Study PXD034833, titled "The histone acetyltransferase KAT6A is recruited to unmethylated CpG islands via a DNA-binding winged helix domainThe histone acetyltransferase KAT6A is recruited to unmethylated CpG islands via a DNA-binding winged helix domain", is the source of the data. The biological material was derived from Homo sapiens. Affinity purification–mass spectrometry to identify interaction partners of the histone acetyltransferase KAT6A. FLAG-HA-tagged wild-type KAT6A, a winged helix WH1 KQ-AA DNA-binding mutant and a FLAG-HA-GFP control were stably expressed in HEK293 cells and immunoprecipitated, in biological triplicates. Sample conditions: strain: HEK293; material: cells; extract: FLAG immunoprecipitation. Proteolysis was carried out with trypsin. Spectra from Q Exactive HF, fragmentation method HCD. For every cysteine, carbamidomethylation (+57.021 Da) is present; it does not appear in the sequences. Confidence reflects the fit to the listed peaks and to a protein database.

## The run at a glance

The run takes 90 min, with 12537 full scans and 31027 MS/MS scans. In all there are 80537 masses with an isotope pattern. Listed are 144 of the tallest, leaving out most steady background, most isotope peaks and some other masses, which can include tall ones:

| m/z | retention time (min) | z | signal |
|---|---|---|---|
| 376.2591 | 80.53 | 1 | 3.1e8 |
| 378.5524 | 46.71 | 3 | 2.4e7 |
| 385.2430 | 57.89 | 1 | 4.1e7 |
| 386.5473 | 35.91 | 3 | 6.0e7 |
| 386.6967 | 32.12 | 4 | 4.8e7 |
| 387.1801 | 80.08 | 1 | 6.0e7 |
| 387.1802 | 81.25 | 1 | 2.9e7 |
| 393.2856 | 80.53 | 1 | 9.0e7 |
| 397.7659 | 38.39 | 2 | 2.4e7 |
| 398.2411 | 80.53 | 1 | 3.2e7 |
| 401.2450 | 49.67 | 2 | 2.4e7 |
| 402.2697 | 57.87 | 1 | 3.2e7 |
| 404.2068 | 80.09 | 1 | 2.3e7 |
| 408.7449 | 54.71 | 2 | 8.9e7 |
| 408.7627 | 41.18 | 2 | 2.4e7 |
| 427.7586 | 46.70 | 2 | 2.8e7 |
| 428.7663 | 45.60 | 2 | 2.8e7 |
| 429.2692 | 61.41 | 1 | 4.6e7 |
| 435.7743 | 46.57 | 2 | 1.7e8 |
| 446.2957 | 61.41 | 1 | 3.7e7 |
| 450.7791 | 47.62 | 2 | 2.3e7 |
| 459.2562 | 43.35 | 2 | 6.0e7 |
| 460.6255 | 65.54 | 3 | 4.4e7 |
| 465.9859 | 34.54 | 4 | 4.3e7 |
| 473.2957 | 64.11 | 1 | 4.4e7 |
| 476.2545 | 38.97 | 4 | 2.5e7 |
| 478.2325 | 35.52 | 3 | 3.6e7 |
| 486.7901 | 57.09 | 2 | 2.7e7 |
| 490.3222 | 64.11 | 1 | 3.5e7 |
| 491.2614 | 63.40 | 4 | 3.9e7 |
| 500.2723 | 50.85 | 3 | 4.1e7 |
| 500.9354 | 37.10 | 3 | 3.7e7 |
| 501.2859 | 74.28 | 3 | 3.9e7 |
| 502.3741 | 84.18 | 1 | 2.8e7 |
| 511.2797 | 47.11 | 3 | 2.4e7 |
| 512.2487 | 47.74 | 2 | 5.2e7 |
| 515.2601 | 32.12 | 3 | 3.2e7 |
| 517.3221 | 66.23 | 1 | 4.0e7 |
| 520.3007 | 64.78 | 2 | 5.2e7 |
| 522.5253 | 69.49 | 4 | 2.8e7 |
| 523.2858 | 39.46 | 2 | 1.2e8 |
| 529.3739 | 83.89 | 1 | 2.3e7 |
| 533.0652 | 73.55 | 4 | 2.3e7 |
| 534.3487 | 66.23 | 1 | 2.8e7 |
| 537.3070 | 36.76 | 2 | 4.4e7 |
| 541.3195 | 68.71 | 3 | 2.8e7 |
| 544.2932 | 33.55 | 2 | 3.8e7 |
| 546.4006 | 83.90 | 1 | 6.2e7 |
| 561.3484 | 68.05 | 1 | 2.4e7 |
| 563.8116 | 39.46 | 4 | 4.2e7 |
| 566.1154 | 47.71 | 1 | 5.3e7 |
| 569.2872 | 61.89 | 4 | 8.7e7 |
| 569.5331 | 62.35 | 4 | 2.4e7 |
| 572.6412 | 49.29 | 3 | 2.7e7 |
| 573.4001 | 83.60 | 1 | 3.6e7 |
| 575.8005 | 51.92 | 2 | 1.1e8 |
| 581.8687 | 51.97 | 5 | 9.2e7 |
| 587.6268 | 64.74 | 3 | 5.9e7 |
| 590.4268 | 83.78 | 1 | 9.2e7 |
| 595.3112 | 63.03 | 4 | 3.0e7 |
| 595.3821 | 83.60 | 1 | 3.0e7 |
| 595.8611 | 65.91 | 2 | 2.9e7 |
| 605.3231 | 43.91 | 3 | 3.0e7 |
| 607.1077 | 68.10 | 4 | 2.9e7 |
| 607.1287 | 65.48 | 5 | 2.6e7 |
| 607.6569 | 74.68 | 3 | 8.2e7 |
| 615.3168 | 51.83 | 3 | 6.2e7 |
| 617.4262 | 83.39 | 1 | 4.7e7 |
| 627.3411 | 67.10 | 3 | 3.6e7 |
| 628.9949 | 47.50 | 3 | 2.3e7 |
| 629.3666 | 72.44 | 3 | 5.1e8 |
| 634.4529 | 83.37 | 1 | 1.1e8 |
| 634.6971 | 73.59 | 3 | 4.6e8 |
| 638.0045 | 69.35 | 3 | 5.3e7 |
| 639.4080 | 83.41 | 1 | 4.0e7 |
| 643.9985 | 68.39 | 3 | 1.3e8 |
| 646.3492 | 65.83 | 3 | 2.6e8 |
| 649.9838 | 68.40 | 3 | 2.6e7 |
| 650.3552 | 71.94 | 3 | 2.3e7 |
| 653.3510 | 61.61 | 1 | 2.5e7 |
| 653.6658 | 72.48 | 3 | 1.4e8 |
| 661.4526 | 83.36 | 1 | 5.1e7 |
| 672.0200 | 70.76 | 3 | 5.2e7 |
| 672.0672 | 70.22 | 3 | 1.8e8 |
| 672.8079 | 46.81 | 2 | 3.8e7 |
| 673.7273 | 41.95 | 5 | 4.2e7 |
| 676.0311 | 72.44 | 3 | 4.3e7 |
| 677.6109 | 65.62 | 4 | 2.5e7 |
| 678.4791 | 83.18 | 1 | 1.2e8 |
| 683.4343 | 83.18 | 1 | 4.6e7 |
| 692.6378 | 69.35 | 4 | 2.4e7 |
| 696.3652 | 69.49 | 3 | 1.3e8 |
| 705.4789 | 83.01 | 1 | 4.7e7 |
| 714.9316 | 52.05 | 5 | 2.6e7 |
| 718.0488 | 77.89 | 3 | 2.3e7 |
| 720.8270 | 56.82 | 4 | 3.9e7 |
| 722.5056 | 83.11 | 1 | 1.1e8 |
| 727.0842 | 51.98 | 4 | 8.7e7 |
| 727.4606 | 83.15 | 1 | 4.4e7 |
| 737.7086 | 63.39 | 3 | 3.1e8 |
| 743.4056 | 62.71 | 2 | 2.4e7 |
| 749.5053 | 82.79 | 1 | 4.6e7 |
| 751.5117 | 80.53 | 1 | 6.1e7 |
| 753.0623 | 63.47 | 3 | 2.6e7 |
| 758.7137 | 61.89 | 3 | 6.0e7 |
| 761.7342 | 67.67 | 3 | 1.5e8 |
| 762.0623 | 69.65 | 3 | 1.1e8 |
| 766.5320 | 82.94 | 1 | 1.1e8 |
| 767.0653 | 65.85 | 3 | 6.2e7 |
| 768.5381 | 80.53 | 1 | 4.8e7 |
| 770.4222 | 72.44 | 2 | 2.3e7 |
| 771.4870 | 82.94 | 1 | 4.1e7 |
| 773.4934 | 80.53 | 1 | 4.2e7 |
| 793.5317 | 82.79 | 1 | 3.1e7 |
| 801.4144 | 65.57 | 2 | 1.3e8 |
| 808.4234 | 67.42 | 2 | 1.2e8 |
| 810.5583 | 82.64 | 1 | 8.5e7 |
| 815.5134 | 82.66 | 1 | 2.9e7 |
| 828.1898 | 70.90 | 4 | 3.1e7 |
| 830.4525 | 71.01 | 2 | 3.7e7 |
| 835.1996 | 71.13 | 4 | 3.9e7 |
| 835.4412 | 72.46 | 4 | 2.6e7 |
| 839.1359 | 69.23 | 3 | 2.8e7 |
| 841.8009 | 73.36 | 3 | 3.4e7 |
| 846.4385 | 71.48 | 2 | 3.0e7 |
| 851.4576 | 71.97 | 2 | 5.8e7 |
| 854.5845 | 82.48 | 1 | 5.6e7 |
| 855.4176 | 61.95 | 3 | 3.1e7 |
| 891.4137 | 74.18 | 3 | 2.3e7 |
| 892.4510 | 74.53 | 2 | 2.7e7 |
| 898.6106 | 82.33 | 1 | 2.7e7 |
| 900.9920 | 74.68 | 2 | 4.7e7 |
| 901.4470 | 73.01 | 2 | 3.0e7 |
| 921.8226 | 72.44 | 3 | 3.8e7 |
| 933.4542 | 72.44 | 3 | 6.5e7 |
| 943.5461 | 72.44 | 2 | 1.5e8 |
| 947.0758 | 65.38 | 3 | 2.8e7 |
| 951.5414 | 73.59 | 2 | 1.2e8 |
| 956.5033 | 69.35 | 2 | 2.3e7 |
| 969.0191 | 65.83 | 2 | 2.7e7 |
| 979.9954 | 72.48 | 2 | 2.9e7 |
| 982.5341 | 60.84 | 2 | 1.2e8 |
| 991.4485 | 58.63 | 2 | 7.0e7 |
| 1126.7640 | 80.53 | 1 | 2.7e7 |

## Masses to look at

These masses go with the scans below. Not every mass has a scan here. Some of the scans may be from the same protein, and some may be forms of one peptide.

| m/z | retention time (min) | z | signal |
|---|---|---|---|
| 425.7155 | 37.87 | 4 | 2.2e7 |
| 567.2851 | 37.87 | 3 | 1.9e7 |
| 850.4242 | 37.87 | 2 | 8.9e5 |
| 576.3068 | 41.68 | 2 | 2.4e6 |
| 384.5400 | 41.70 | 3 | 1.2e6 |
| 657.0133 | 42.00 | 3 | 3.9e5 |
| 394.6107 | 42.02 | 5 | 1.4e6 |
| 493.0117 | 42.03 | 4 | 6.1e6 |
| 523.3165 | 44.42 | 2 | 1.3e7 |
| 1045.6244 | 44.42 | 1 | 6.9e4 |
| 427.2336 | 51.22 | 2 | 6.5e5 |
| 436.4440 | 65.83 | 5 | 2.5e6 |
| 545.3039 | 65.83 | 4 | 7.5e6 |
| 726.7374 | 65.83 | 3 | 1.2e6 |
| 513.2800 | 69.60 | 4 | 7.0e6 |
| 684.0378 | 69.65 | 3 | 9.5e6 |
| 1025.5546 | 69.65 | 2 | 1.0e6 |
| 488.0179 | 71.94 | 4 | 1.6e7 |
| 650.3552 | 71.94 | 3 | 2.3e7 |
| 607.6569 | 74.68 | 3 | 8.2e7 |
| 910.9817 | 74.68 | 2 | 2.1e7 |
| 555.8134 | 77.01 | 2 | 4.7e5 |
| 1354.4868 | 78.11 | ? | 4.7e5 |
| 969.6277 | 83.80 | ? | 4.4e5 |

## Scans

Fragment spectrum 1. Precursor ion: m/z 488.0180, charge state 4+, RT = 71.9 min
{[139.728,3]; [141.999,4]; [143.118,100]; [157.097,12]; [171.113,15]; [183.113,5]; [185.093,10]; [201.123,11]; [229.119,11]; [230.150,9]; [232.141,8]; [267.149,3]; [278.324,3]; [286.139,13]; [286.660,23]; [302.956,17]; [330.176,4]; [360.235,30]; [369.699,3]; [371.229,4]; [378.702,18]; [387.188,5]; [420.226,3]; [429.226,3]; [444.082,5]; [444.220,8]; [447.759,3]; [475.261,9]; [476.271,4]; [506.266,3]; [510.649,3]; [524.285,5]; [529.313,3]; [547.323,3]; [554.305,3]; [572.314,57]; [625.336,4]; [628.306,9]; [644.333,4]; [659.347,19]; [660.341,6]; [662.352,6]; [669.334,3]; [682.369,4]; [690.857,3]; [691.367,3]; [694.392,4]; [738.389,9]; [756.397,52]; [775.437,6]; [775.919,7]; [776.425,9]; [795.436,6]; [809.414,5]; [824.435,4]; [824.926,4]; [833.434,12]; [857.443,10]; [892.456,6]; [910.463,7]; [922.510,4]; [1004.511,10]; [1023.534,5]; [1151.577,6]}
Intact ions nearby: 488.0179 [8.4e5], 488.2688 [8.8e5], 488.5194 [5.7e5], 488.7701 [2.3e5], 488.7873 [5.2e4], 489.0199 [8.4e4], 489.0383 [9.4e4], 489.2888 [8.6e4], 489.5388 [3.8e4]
Peptide: GLIDGLTKFFTPSPDGRK
Confidence: 99%
Other candidates: none close
Source protein: Histone acetyltransferase KAT6A (KAT6A, Q92794)
Peaks accounted for: a2 at 143.12; internal-PS-28 at 157.10; b2 at 171.11; internal-PS at 185.09; internal-ID-28 at 201.12; internal-ID at 229.12; internal-TK at 230.15; internal-IDG at 286.14; y5^2 at 286.66; y6^2 at 330.18; y3 at 360.24; y7-18^2 at 369.70; y7^2 at 378.70; internal-DGLT at 387.19; y8^2 at 429.23; y4 at 475.26; internal-TKFF at 524.29; y5-18 at 554.31; y5 at 572.31; y6 at 659.35; y7-18 at 738.39; y7 at 756.40; y14^2 at 775.92; y14^2+i at 776.43; y15^2 at 833.43; y8 at 857.44; y9 at 1004.51; y10 at 1151.58

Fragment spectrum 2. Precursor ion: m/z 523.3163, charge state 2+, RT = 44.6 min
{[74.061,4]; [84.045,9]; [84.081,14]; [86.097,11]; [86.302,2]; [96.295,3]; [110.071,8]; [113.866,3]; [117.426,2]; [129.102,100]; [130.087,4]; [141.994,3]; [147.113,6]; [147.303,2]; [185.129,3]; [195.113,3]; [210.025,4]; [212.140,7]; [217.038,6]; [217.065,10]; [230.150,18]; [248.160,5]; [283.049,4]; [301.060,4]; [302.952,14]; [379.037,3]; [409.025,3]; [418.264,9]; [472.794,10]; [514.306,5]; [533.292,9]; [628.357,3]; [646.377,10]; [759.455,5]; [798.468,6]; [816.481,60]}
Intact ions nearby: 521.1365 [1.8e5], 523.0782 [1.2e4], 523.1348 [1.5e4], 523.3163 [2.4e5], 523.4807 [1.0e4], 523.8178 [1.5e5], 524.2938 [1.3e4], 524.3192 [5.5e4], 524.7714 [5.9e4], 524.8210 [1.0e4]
Peptide: TKGLIDGLTK
Confidence: 99%
Other candidates: none close
Source protein: Histone acetyltransferase KAT6A (KAT6A, Q92794) (or a close relative)
Peaks accounted for: a1 at 74.06; immonium K-17 at 84.08; immonium L/I at 86.10; y1-18 at 129.10; y1-17 at 130.09; y1 at 147.11; b2-18 at 212.14; b2 at 230.15; y2 at 248.16; y4 at 418.26; y9^2 at 472.79; precursor-18^2 at 514.31; y5 at 533.29; b6 at 628.36; y6 at 646.38; y7 at 759.46; b8 at 798.47; y8 at 816.48

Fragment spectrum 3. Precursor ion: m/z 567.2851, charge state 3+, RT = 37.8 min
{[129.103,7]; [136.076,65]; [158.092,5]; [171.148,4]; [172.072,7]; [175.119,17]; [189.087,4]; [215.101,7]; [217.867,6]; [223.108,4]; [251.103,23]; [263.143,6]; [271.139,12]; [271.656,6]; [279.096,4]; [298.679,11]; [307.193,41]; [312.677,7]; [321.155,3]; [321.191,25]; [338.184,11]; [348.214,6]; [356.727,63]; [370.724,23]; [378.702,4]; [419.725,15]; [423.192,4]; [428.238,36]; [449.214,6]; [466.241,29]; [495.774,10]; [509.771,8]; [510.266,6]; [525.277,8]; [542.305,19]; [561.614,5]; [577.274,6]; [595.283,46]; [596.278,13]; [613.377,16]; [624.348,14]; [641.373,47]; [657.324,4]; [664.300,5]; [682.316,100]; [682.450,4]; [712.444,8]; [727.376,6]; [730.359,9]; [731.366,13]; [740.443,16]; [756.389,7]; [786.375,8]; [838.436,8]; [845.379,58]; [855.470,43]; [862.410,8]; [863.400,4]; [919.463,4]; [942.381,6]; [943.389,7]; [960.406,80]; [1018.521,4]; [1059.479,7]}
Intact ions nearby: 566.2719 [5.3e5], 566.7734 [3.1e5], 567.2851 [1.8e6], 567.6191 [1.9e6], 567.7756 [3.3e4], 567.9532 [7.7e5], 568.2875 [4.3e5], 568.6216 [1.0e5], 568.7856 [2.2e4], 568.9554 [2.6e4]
Peptide: KARGEVVDYSEQYR
Confidence: 99%
Other candidates: none close
Source protein: Histone acetyltransferase KAT6A (KAT6A, Q92794)
Peaks accounted for: immonium Y at 136.08; y1-17 at 158.09; y1 at 175.12; internal-VD at 215.10; internal-YS-28 at 223.11; internal-YS at 251.10; b5-17^2 at 263.14; b5^2 at 271.66; internal-DY at 279.10; b6-17^2 at 312.68; y2-17 at 321.16; b6^2 at 321.19; y2 at 338.18; b7^2 at 370.72; b8-17^2 at 419.73; y6^2 at 423.19; b8^2 at 428.24; y3-17 at 449.21; y3 at 466.24; b9^2 at 509.77; b5-17 at 525.28; b5 at 542.31; precursor-17^3 at 561.61; y4-18 at 577.27; y4 at 595.28; a6 at 613.38; b6-17 at 624.35; b6 at 641.37; y5-18 at 664.30; y5 at 682.32; a7 at 712.44; b7 at 740.44; y13^2 at 786.38; b8-17 at 838.44; y6 at 845.38; b8 at 855.47; y7 at 960.41; y8 at 1059.48

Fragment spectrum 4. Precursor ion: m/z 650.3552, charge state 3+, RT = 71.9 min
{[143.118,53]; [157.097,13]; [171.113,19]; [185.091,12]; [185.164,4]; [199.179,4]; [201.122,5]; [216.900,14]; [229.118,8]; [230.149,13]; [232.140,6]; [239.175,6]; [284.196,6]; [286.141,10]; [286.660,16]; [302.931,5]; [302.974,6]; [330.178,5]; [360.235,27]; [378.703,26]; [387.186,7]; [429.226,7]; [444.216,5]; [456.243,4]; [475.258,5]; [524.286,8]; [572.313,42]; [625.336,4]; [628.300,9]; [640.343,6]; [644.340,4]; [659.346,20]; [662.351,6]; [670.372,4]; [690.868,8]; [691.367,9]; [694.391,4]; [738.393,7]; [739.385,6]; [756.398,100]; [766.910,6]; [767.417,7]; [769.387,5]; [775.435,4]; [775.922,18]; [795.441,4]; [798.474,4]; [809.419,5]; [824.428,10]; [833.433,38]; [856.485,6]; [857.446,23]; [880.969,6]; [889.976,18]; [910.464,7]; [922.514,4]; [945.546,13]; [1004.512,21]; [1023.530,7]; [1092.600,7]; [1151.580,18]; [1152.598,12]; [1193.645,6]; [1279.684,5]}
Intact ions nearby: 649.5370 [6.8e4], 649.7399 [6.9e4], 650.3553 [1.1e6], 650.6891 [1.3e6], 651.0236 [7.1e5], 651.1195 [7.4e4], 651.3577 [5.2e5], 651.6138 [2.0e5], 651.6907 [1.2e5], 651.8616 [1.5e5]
The same neutral mass as scan 1, in a different charge state and at about the same time. Recurring here: scan 1's y7, y7^2, y8, y8^2, y9, y10, y14^2 and y15^2.
Peptide: GLIDGLTKFFTPSPDGRK
Confidence: 99%
Other candidates: none close
Source protein: Histone acetyltransferase KAT6A (KAT6A, Q92794)
Peaks accounted for: a2 at 143.12; internal-PS-28 at 157.10; b2 at 171.11; internal-PS at 185.09; internal-ID-28 at 201.12; internal-ID at 229.12; internal-TK at 230.15; b3 at 284.20; internal-IDG at 286.14; y5^2 at 286.66; y6^2 at 330.18; y3 at 360.24; y7^2 at 378.70; internal-DGLT at 387.19; y8^2 at 429.23; b5 at 456.24; y4 at 475.26; internal-TKFF at 524.29; y5 at 572.31; y11^2 at 640.34; y6 at 659.35; b7 at 670.37; y12^2 at 690.87; y12^2+i at 691.37; y7-18 at 738.39; y7 at 756.40; y14-18^2 at 766.91; y14-17^2 at 767.42; y14^2 at 775.92; b8 at 798.47; y15-18^2 at 824.43; y15^2 at 833.43; y8 at 857.45; y16-18^2 at 880.97; y16^2 at 889.98; b9 at 945.55; y9 at 1004.51; b10 at 1092.60; y10 at 1151.58; b11 at 1193.65; y11 at 1279.68

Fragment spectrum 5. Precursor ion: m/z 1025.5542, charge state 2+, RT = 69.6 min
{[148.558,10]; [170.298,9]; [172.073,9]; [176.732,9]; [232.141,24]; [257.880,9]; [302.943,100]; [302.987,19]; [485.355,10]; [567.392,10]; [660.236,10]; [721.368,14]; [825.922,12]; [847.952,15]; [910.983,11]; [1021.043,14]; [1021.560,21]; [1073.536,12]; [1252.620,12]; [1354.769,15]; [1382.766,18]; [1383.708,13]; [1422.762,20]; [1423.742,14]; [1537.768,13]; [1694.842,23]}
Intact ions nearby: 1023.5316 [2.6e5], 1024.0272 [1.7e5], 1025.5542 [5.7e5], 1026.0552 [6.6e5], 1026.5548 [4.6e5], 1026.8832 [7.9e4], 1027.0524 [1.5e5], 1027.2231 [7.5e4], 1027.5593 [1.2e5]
Relative to scan 2, the neutral mass is about 1004.48 Da heavier. Shifted by that mass: that scan's y2 to 1252.62 (y11 here), y4 to 1422.76 (y13 here), y5 to 1537.77 (y14 here).
Peptide: TKGLIDGLTKFFTPSPDGR
Confidence: 90%
Other candidates: none close
Source protein: Histone acetyltransferase KAT6A (KAT6A, Q92794) (or a close relative)
Peaks accounted for: y2 at 232.14; y15^2 at 825.92; y17^2 at 910.98; y11 at 1252.62; y13 at 1422.76; y14 at 1537.77

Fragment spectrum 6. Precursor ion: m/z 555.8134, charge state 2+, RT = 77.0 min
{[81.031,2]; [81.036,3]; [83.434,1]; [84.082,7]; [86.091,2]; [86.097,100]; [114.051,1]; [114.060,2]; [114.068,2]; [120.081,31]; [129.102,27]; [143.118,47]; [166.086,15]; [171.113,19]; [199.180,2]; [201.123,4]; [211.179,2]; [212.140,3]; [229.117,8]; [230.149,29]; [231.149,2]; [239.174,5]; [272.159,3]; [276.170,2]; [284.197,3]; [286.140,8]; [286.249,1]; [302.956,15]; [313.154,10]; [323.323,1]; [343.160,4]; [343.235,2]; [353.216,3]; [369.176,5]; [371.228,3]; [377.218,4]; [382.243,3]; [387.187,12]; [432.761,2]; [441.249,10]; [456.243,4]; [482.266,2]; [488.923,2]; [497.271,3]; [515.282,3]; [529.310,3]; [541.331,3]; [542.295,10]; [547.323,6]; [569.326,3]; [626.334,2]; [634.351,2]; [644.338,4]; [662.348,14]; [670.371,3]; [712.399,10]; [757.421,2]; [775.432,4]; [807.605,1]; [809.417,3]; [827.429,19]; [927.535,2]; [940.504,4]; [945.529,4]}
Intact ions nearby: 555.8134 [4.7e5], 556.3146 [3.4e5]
Relative to scan 1, the neutral mass is about 838.43 Da lighter. Recurring here: that scan's b2. Moved by the same mass: that scan's y9 to 166.09 (y1 here), y10 to 313.15 (y2 here).
Peptide: GLIDGLTKFF
Confidence: 99%
Other candidates: none close
Source protein: Histone acetyltransferase KAT6A (KAT6A, Q92794) (or a close relative)
Peaks accounted for: immonium K-17 at 84.08; immonium L/I at 86.10; immonium F at 120.08; a2 at 143.12; y1 at 166.09; b2 at 171.11; internal-ID-28 at 201.12; internal-TK-18 at 212.14; internal-ID at 229.12; internal-TK at 230.15; internal-GLT at 272.16; internal-KF at 276.17; b3 at 284.20; internal-IDG at 286.14; y2 at 313.15; internal-LTK at 343.24; internal-TKF at 377.22; internal-DGLT at 387.19; y3 at 441.25; b5 at 456.24; a6 at 541.33; y4 at 542.30; b6 at 569.33; b7 at 670.37; y6 at 712.40; y7-18 at 809.42; y7 at 827.43; b9-18 at 927.54; y8 at 940.50; b9 at 945.53

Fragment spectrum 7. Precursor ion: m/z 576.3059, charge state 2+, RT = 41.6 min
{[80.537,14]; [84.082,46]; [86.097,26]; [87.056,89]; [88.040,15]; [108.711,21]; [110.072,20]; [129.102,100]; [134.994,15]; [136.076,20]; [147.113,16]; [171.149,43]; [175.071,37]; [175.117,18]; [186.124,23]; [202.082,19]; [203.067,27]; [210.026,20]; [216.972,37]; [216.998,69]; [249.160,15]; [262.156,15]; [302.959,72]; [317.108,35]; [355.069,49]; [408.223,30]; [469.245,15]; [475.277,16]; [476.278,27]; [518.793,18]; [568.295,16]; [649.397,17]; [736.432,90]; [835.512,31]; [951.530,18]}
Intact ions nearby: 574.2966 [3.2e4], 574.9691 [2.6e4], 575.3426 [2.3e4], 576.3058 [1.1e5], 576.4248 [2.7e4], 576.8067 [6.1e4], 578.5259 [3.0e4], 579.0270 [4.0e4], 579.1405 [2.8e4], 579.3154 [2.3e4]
Peptide: DSNVSLKFNK
Confidence: 99%
Other candidates: none close
Source protein: Histone acetyltransferase KAT6A (KAT6A, Q92794)
Peaks accounted for: immonium K-17 at 84.08; immonium L/I at 86.10; immonium N at 87.06; a1 at 88.04; y1-18 at 129.10; y1 at 147.11; a2 at 175.07; b2 at 203.07; b3 at 317.11; y3 at 408.22; y8^2 at 475.28; y9^2 at 518.79; y5 at 649.40; y6 at 736.43; y7 at 835.51

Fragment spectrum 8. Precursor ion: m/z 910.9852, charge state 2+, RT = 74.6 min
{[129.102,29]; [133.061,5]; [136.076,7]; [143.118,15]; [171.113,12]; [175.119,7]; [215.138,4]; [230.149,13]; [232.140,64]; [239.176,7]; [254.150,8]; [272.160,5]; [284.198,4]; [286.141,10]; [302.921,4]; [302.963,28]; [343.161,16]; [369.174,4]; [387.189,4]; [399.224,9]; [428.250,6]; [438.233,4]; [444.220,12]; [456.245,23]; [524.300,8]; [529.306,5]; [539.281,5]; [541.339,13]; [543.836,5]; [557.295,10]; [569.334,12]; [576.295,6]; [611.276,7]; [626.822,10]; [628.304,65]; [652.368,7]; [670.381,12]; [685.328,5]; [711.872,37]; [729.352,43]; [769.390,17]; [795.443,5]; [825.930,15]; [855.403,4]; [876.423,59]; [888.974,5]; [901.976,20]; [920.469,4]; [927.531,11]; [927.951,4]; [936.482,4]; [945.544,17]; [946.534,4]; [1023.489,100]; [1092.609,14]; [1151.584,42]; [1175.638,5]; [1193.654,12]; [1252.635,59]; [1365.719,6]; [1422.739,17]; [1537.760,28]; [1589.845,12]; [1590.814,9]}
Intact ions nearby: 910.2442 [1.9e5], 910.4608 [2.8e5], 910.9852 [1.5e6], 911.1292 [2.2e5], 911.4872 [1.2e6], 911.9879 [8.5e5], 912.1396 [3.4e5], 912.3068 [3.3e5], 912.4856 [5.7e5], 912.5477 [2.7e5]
Compared with scan 1, the neutral mass is about 128.09 Da lighter. Shared peaks include scan 1's b2. Shifted by that mass: that scan's y3 to 232.14 (y2 here), y5 to 444.22 (y4 here), y7 to 628.30 (y6 here), y8 to 729.35 (y7 here), y9 to 876.42 (y8 here).
Peptide: GLIDGLTKFFTPSPDGR
Confidence: 99%
Other candidates: none close
Source protein: Histone acetyltransferase KAT6A (KAT6A, Q92794) (or a close relative)
Peaks accounted for: a2 at 143.12; b2 at 171.11; y1 at 175.12; internal-LT at 215.14; internal-TK at 230.15; y2 at 232.14; internal-GLT-18 at 254.15; internal-GLT at 272.16; b3 at 284.20; internal-IDG at 286.14; internal-DGLT at 387.19; b4 at 399.22; a5 at 428.25; b5-18 at 438.23; y4 at 444.22; b5 at 456.25; b6 at 569.33; y10^2 at 576.30; y6-17 at 611.28; y11^2 at 626.82; y6 at 628.30; b7-18 at 652.37; b7 at 670.38; y13^2 at 711.87; y7 at 729.35; y14^2 at 769.39; y15^2 at 825.93; y8 at 876.42; precursor-18^2 at 901.98; b9-18 at 927.53; b9 at 945.54; y9 at 1023.49; b10 at 1092.61; y10 at 1151.58; b11-18 at 1175.64; b11 at 1193.65; y11 at 1252.64; y12 at 1365.72; y13 at 1422.74; y14 at 1537.76

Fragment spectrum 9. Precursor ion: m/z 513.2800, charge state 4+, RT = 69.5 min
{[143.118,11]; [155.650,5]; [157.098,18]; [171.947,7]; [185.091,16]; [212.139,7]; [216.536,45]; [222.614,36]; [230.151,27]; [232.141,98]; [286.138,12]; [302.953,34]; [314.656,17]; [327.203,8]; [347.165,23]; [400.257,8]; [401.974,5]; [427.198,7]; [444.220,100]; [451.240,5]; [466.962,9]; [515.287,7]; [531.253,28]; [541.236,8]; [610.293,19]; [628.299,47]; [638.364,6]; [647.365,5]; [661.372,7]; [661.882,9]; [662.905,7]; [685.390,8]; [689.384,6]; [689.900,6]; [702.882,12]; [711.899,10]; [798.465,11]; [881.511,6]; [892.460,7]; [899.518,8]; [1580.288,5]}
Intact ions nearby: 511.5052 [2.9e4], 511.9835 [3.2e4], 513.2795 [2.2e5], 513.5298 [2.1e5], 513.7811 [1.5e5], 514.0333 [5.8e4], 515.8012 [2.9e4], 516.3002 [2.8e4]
Against scan 8, the neutral mass is about 229.14 Da heavier. Recurring here: that scan's y2, y4 and y6. Moved by the same mass: that scan's b2 to 400.26 (b4 here), b5 to 685.39 (b7 here), b6 to 798.47 (b8 here), b7 to 899.52 (b9 here).
Peptide: TKGLIDGLTKFFTPSPDGR
Confidence: 99%
Other candidates: none close
Source protein: Histone acetyltransferase KAT6A (KAT6A, Q92794) (or a close relative)
Peaks accounted for: internal-PS-28 at 157.10; internal-PS at 185.09; b2-18 at 212.14; y4^2 at 222.61; b2 at 230.15; y2 at 232.14; internal-IDG at 286.14; y6^2 at 314.66; y3 at 347.17; b4 at 400.26; y4-17 at 427.20; y4 at 444.22; y5 at 531.25; y6-18 at 610.29; y6 at 628.30; b12^2 at 661.37; b7 at 685.39; b13^2 at 711.90; b8 at 798.47; b9-18 at 881.51; b9 at 899.52

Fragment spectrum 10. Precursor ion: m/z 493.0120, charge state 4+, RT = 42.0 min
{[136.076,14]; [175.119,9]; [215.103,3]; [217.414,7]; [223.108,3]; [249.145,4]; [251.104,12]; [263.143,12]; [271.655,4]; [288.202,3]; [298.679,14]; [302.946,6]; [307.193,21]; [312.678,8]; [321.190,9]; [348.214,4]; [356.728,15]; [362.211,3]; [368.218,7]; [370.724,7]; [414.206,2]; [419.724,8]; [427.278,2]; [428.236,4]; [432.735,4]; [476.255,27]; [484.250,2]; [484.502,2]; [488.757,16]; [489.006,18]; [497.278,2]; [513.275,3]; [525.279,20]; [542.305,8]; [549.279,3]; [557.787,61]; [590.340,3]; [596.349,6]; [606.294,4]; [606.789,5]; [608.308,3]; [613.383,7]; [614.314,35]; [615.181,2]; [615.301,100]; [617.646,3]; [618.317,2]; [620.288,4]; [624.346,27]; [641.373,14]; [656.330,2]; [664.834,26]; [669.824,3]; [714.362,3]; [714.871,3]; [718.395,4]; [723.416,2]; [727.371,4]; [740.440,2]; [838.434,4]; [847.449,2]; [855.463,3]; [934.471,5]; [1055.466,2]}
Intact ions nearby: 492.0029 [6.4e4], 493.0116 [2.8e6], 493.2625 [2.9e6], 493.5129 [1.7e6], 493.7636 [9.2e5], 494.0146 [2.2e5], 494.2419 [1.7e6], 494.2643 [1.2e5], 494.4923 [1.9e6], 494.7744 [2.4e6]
Against scan 3, the neutral mass is about 269.19 Da heavier. The peaks in common include that scan's b5^2, b6, b6^2, b7, b7^2, b8, b8^2 and y1. Moved by the same mass, divided by the ion's charge: scan 3's y6^2 to 557.79 (y8^2 here).
Peptide: KARGEVVDYSEQYRIR
Confidence: 99%
Other candidates: none close
Source protein: Histone acetyltransferase KAT6A (KAT6A, Q92794)
Peaks accounted for: immonium Y at 136.08; y1 at 175.12; internal-VD at 215.10; internal-YS-28 at 223.11; internal-YS at 251.10; b5-17^2 at 263.14; b5^2 at 271.66; y2 at 288.20; b6-17^2 at 312.68; b6^2 at 321.19; b7-17^2 at 362.21; y5^2 at 368.22; b7^2 at 370.72; internal-ARGE at 414.21; b8-17^2 at 419.72; y3-17 at 427.28; b8^2 at 428.24; y6^2 at 432.74; y7^2 at 476.26; precursor-17^4 at 488.76; precursor-17^4+i at 489.01; b5-17 at 525.28; b5 at 542.31; y8-17^2 at 549.28; y8^2 at 557.79; y4-17 at 590.34; y9-18^2 at 606.29; y9-17^2 at 606.79; y15^3 at 614.31; y9^2 at 615.30; b6-17 at 624.35; b6 at 641.37; y10^2 at 664.83; y11^2 at 714.36; y5-17 at 718.40; b7-17 at 723.42; b7 at 740.44; b8-17 at 838.43; y6-17 at 847.45; b8 at 855.46; y7-17 at 934.47

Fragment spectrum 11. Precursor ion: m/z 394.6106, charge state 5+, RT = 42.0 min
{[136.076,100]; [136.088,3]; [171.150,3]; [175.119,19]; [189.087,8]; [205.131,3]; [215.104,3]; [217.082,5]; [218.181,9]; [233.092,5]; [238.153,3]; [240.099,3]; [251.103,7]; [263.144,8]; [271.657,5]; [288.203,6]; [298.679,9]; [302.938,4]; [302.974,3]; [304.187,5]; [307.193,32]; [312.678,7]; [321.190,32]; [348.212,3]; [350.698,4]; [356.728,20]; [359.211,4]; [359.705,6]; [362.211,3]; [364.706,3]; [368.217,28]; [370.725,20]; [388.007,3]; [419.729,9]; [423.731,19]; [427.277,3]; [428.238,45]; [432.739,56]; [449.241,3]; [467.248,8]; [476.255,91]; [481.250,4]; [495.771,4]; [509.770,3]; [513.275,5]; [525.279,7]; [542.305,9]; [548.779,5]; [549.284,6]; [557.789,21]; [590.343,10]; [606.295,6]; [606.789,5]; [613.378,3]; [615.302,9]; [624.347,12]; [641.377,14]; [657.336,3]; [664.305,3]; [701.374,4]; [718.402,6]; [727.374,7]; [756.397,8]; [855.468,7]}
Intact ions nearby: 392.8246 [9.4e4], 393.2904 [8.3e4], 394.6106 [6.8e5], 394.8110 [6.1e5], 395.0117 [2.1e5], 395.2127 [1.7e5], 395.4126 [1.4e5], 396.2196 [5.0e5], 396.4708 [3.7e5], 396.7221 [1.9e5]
Same neutral mass as scan 10, in a different charge state and at about the same time. Recurring here: scan 10's b8^2, y1, y2, y5^2, y6^2, y7^2, y8^2 and y9^2.
Peptide: KARGEVVDYSEQYRIR
Confidence: 99%
Other candidates: none close
Source protein: Histone acetyltransferase KAT6A (KAT6A, Q92794)
Peaks accounted for: immonium Y at 136.08; y1 at 175.12; internal-SE-28 at 189.09; internal-VD at 215.10; internal-SE at 217.08; internal-YS-18 at 233.09; internal-YS at 251.10; b5-17^2 at 263.14; b5^2 at 271.66; y2 at 288.20; y4^2 at 304.19; b6-17^2 at 312.68; b6^2 at 321.19; y5-17^2 at 359.71; b7-17^2 at 362.21; y5^2 at 368.22; b7^2 at 370.73; b8-17^2 at 419.73; y6-18^2 at 423.73; y3-17 at 427.28; b8^2 at 428.24; y6^2 at 432.74; y7-18^2 at 467.25; y7^2 at 476.26; b9^2 at 509.77; b5-17 at 525.28; b5 at 542.31; y8-18^2 at 548.78; y8-18^2+i at 549.28; y8^2 at 557.79; y4-17 at 590.34; y9-18^2 at 606.30; y9-17^2 at 606.79; a6 at 613.38; y9^2 at 615.30; b6-17 at 624.35; b6 at 641.38; y5-17 at 718.40; b8 at 855.47

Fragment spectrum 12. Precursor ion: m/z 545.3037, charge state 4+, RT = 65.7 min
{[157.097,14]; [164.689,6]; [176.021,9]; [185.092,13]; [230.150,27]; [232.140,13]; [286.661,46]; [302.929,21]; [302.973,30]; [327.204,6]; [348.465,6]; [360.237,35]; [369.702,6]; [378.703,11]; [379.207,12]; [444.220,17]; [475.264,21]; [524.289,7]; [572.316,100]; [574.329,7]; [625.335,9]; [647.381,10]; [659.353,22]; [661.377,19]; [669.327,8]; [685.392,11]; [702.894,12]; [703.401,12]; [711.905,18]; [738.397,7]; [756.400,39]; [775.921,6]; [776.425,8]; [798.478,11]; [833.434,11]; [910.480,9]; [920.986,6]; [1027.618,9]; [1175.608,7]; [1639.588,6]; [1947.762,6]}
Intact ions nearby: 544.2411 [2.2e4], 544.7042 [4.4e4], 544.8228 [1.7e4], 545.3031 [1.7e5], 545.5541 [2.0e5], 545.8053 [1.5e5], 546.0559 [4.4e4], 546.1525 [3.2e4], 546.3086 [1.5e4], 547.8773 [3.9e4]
Against scan 9, the neutral mass is about 128.09 Da heavier. Recurring here: that scan's b2, b7, b8, b12^2 and b13^2. Moved by the same mass, divided by the ion's charge: scan 9's b9 to 1027.62 (b10 here), y2 to 360.24 (y3 here), y3 to 475.26 (y4 here), y4 to 572.32 (y5 here), y4^2 to 286.66 (y5^2 here).
Peptide: TKGLIDGLTKFFTPSPDGRK
Confidence: 99%
Other candidates: none close
Source protein: Histone acetyltransferase KAT6A (KAT6A, Q92794)
Peaks accounted for: internal-PS-28 at 157.10; internal-PS at 185.09; b2 at 230.15; y5^2 at 286.66; y3 at 360.24; y7-18^2 at 369.70; y7^2 at 378.70; y4 at 475.26; internal-TKFF at 524.29; y5 at 572.32; y6 at 659.35; b12^2 at 661.38; b7 at 685.39; b13-18^2 at 702.89; b13-18^2+i at 703.40; b13^2 at 711.91; y7-18 at 738.40; y7 at 756.40; y14^2 at 775.92; y14^2+i at 776.43; b8 at 798.48; y15^2 at 833.43; b10 at 1027.62

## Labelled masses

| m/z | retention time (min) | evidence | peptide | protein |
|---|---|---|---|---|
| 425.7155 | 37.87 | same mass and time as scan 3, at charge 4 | KARGEVVDYSEQYR | KAT6A |
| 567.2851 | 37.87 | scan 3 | KARGEVVDYSEQYR | KAT6A |
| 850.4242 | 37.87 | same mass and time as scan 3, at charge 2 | KARGEVVDYSEQYR | KAT6A |
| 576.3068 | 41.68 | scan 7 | DSNVSLKFNK | KAT6A |
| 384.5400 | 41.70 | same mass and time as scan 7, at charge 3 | DSNVSLKFNK | KAT6A |
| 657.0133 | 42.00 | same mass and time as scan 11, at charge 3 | KARGEVVDYSEQYRIR | KAT6A |
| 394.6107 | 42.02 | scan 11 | KARGEVVDYSEQYRIR | KAT6A |
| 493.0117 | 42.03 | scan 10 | KARGEVVDYSEQYRIR | KAT6A |
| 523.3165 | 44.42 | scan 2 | TKGLIDGLTK | KAT6A (or a close relative) |
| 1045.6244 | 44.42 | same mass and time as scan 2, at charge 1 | TKGLIDGLTK | KAT6A (or a close relative) |
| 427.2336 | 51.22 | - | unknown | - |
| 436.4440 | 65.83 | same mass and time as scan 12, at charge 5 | TKGLIDGLTKFFTPSPDGRK | KAT6A |
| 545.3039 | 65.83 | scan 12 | TKGLIDGLTKFFTPSPDGRK | KAT6A |
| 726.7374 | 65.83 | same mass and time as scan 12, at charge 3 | TKGLIDGLTKFFTPSPDGRK | KAT6A |
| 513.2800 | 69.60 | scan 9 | TKGLIDGLTKFFTPSPDGR | KAT6A (or a close relative) |
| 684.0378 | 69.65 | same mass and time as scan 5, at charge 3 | TKGLIDGLTKFFTPSPDGR | KAT6A (or a close relative) |
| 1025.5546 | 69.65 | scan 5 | TKGLIDGLTKFFTPSPDGR | KAT6A (or a close relative) |
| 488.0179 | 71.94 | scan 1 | GLIDGLTKFFTPSPDGRK | KAT6A |
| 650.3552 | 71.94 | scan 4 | GLIDGLTKFFTPSPDGRK | KAT6A |
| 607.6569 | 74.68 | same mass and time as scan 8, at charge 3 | GLIDGLTKFFTPSPDGR | KAT6A (or a close relative) |
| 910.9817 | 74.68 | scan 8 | GLIDGLTKFFTPSPDGR | KAT6A (or a close relative) |
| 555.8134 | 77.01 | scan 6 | GLIDGLTKFF | KAT6A (or a close relative) |
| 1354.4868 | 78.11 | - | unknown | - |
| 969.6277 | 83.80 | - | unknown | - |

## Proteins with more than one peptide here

- Scans 1, 2, 3, 4, 5, 6, 7, 8, 9, 10, 11 and 12: 9 peptides of Histone acetyltransferase KAT6A (KAT6A, Q92794). These scans cover residues 395-404 and 406-440 of its 2004 residues. 4 of the peptides could also come from a close relative.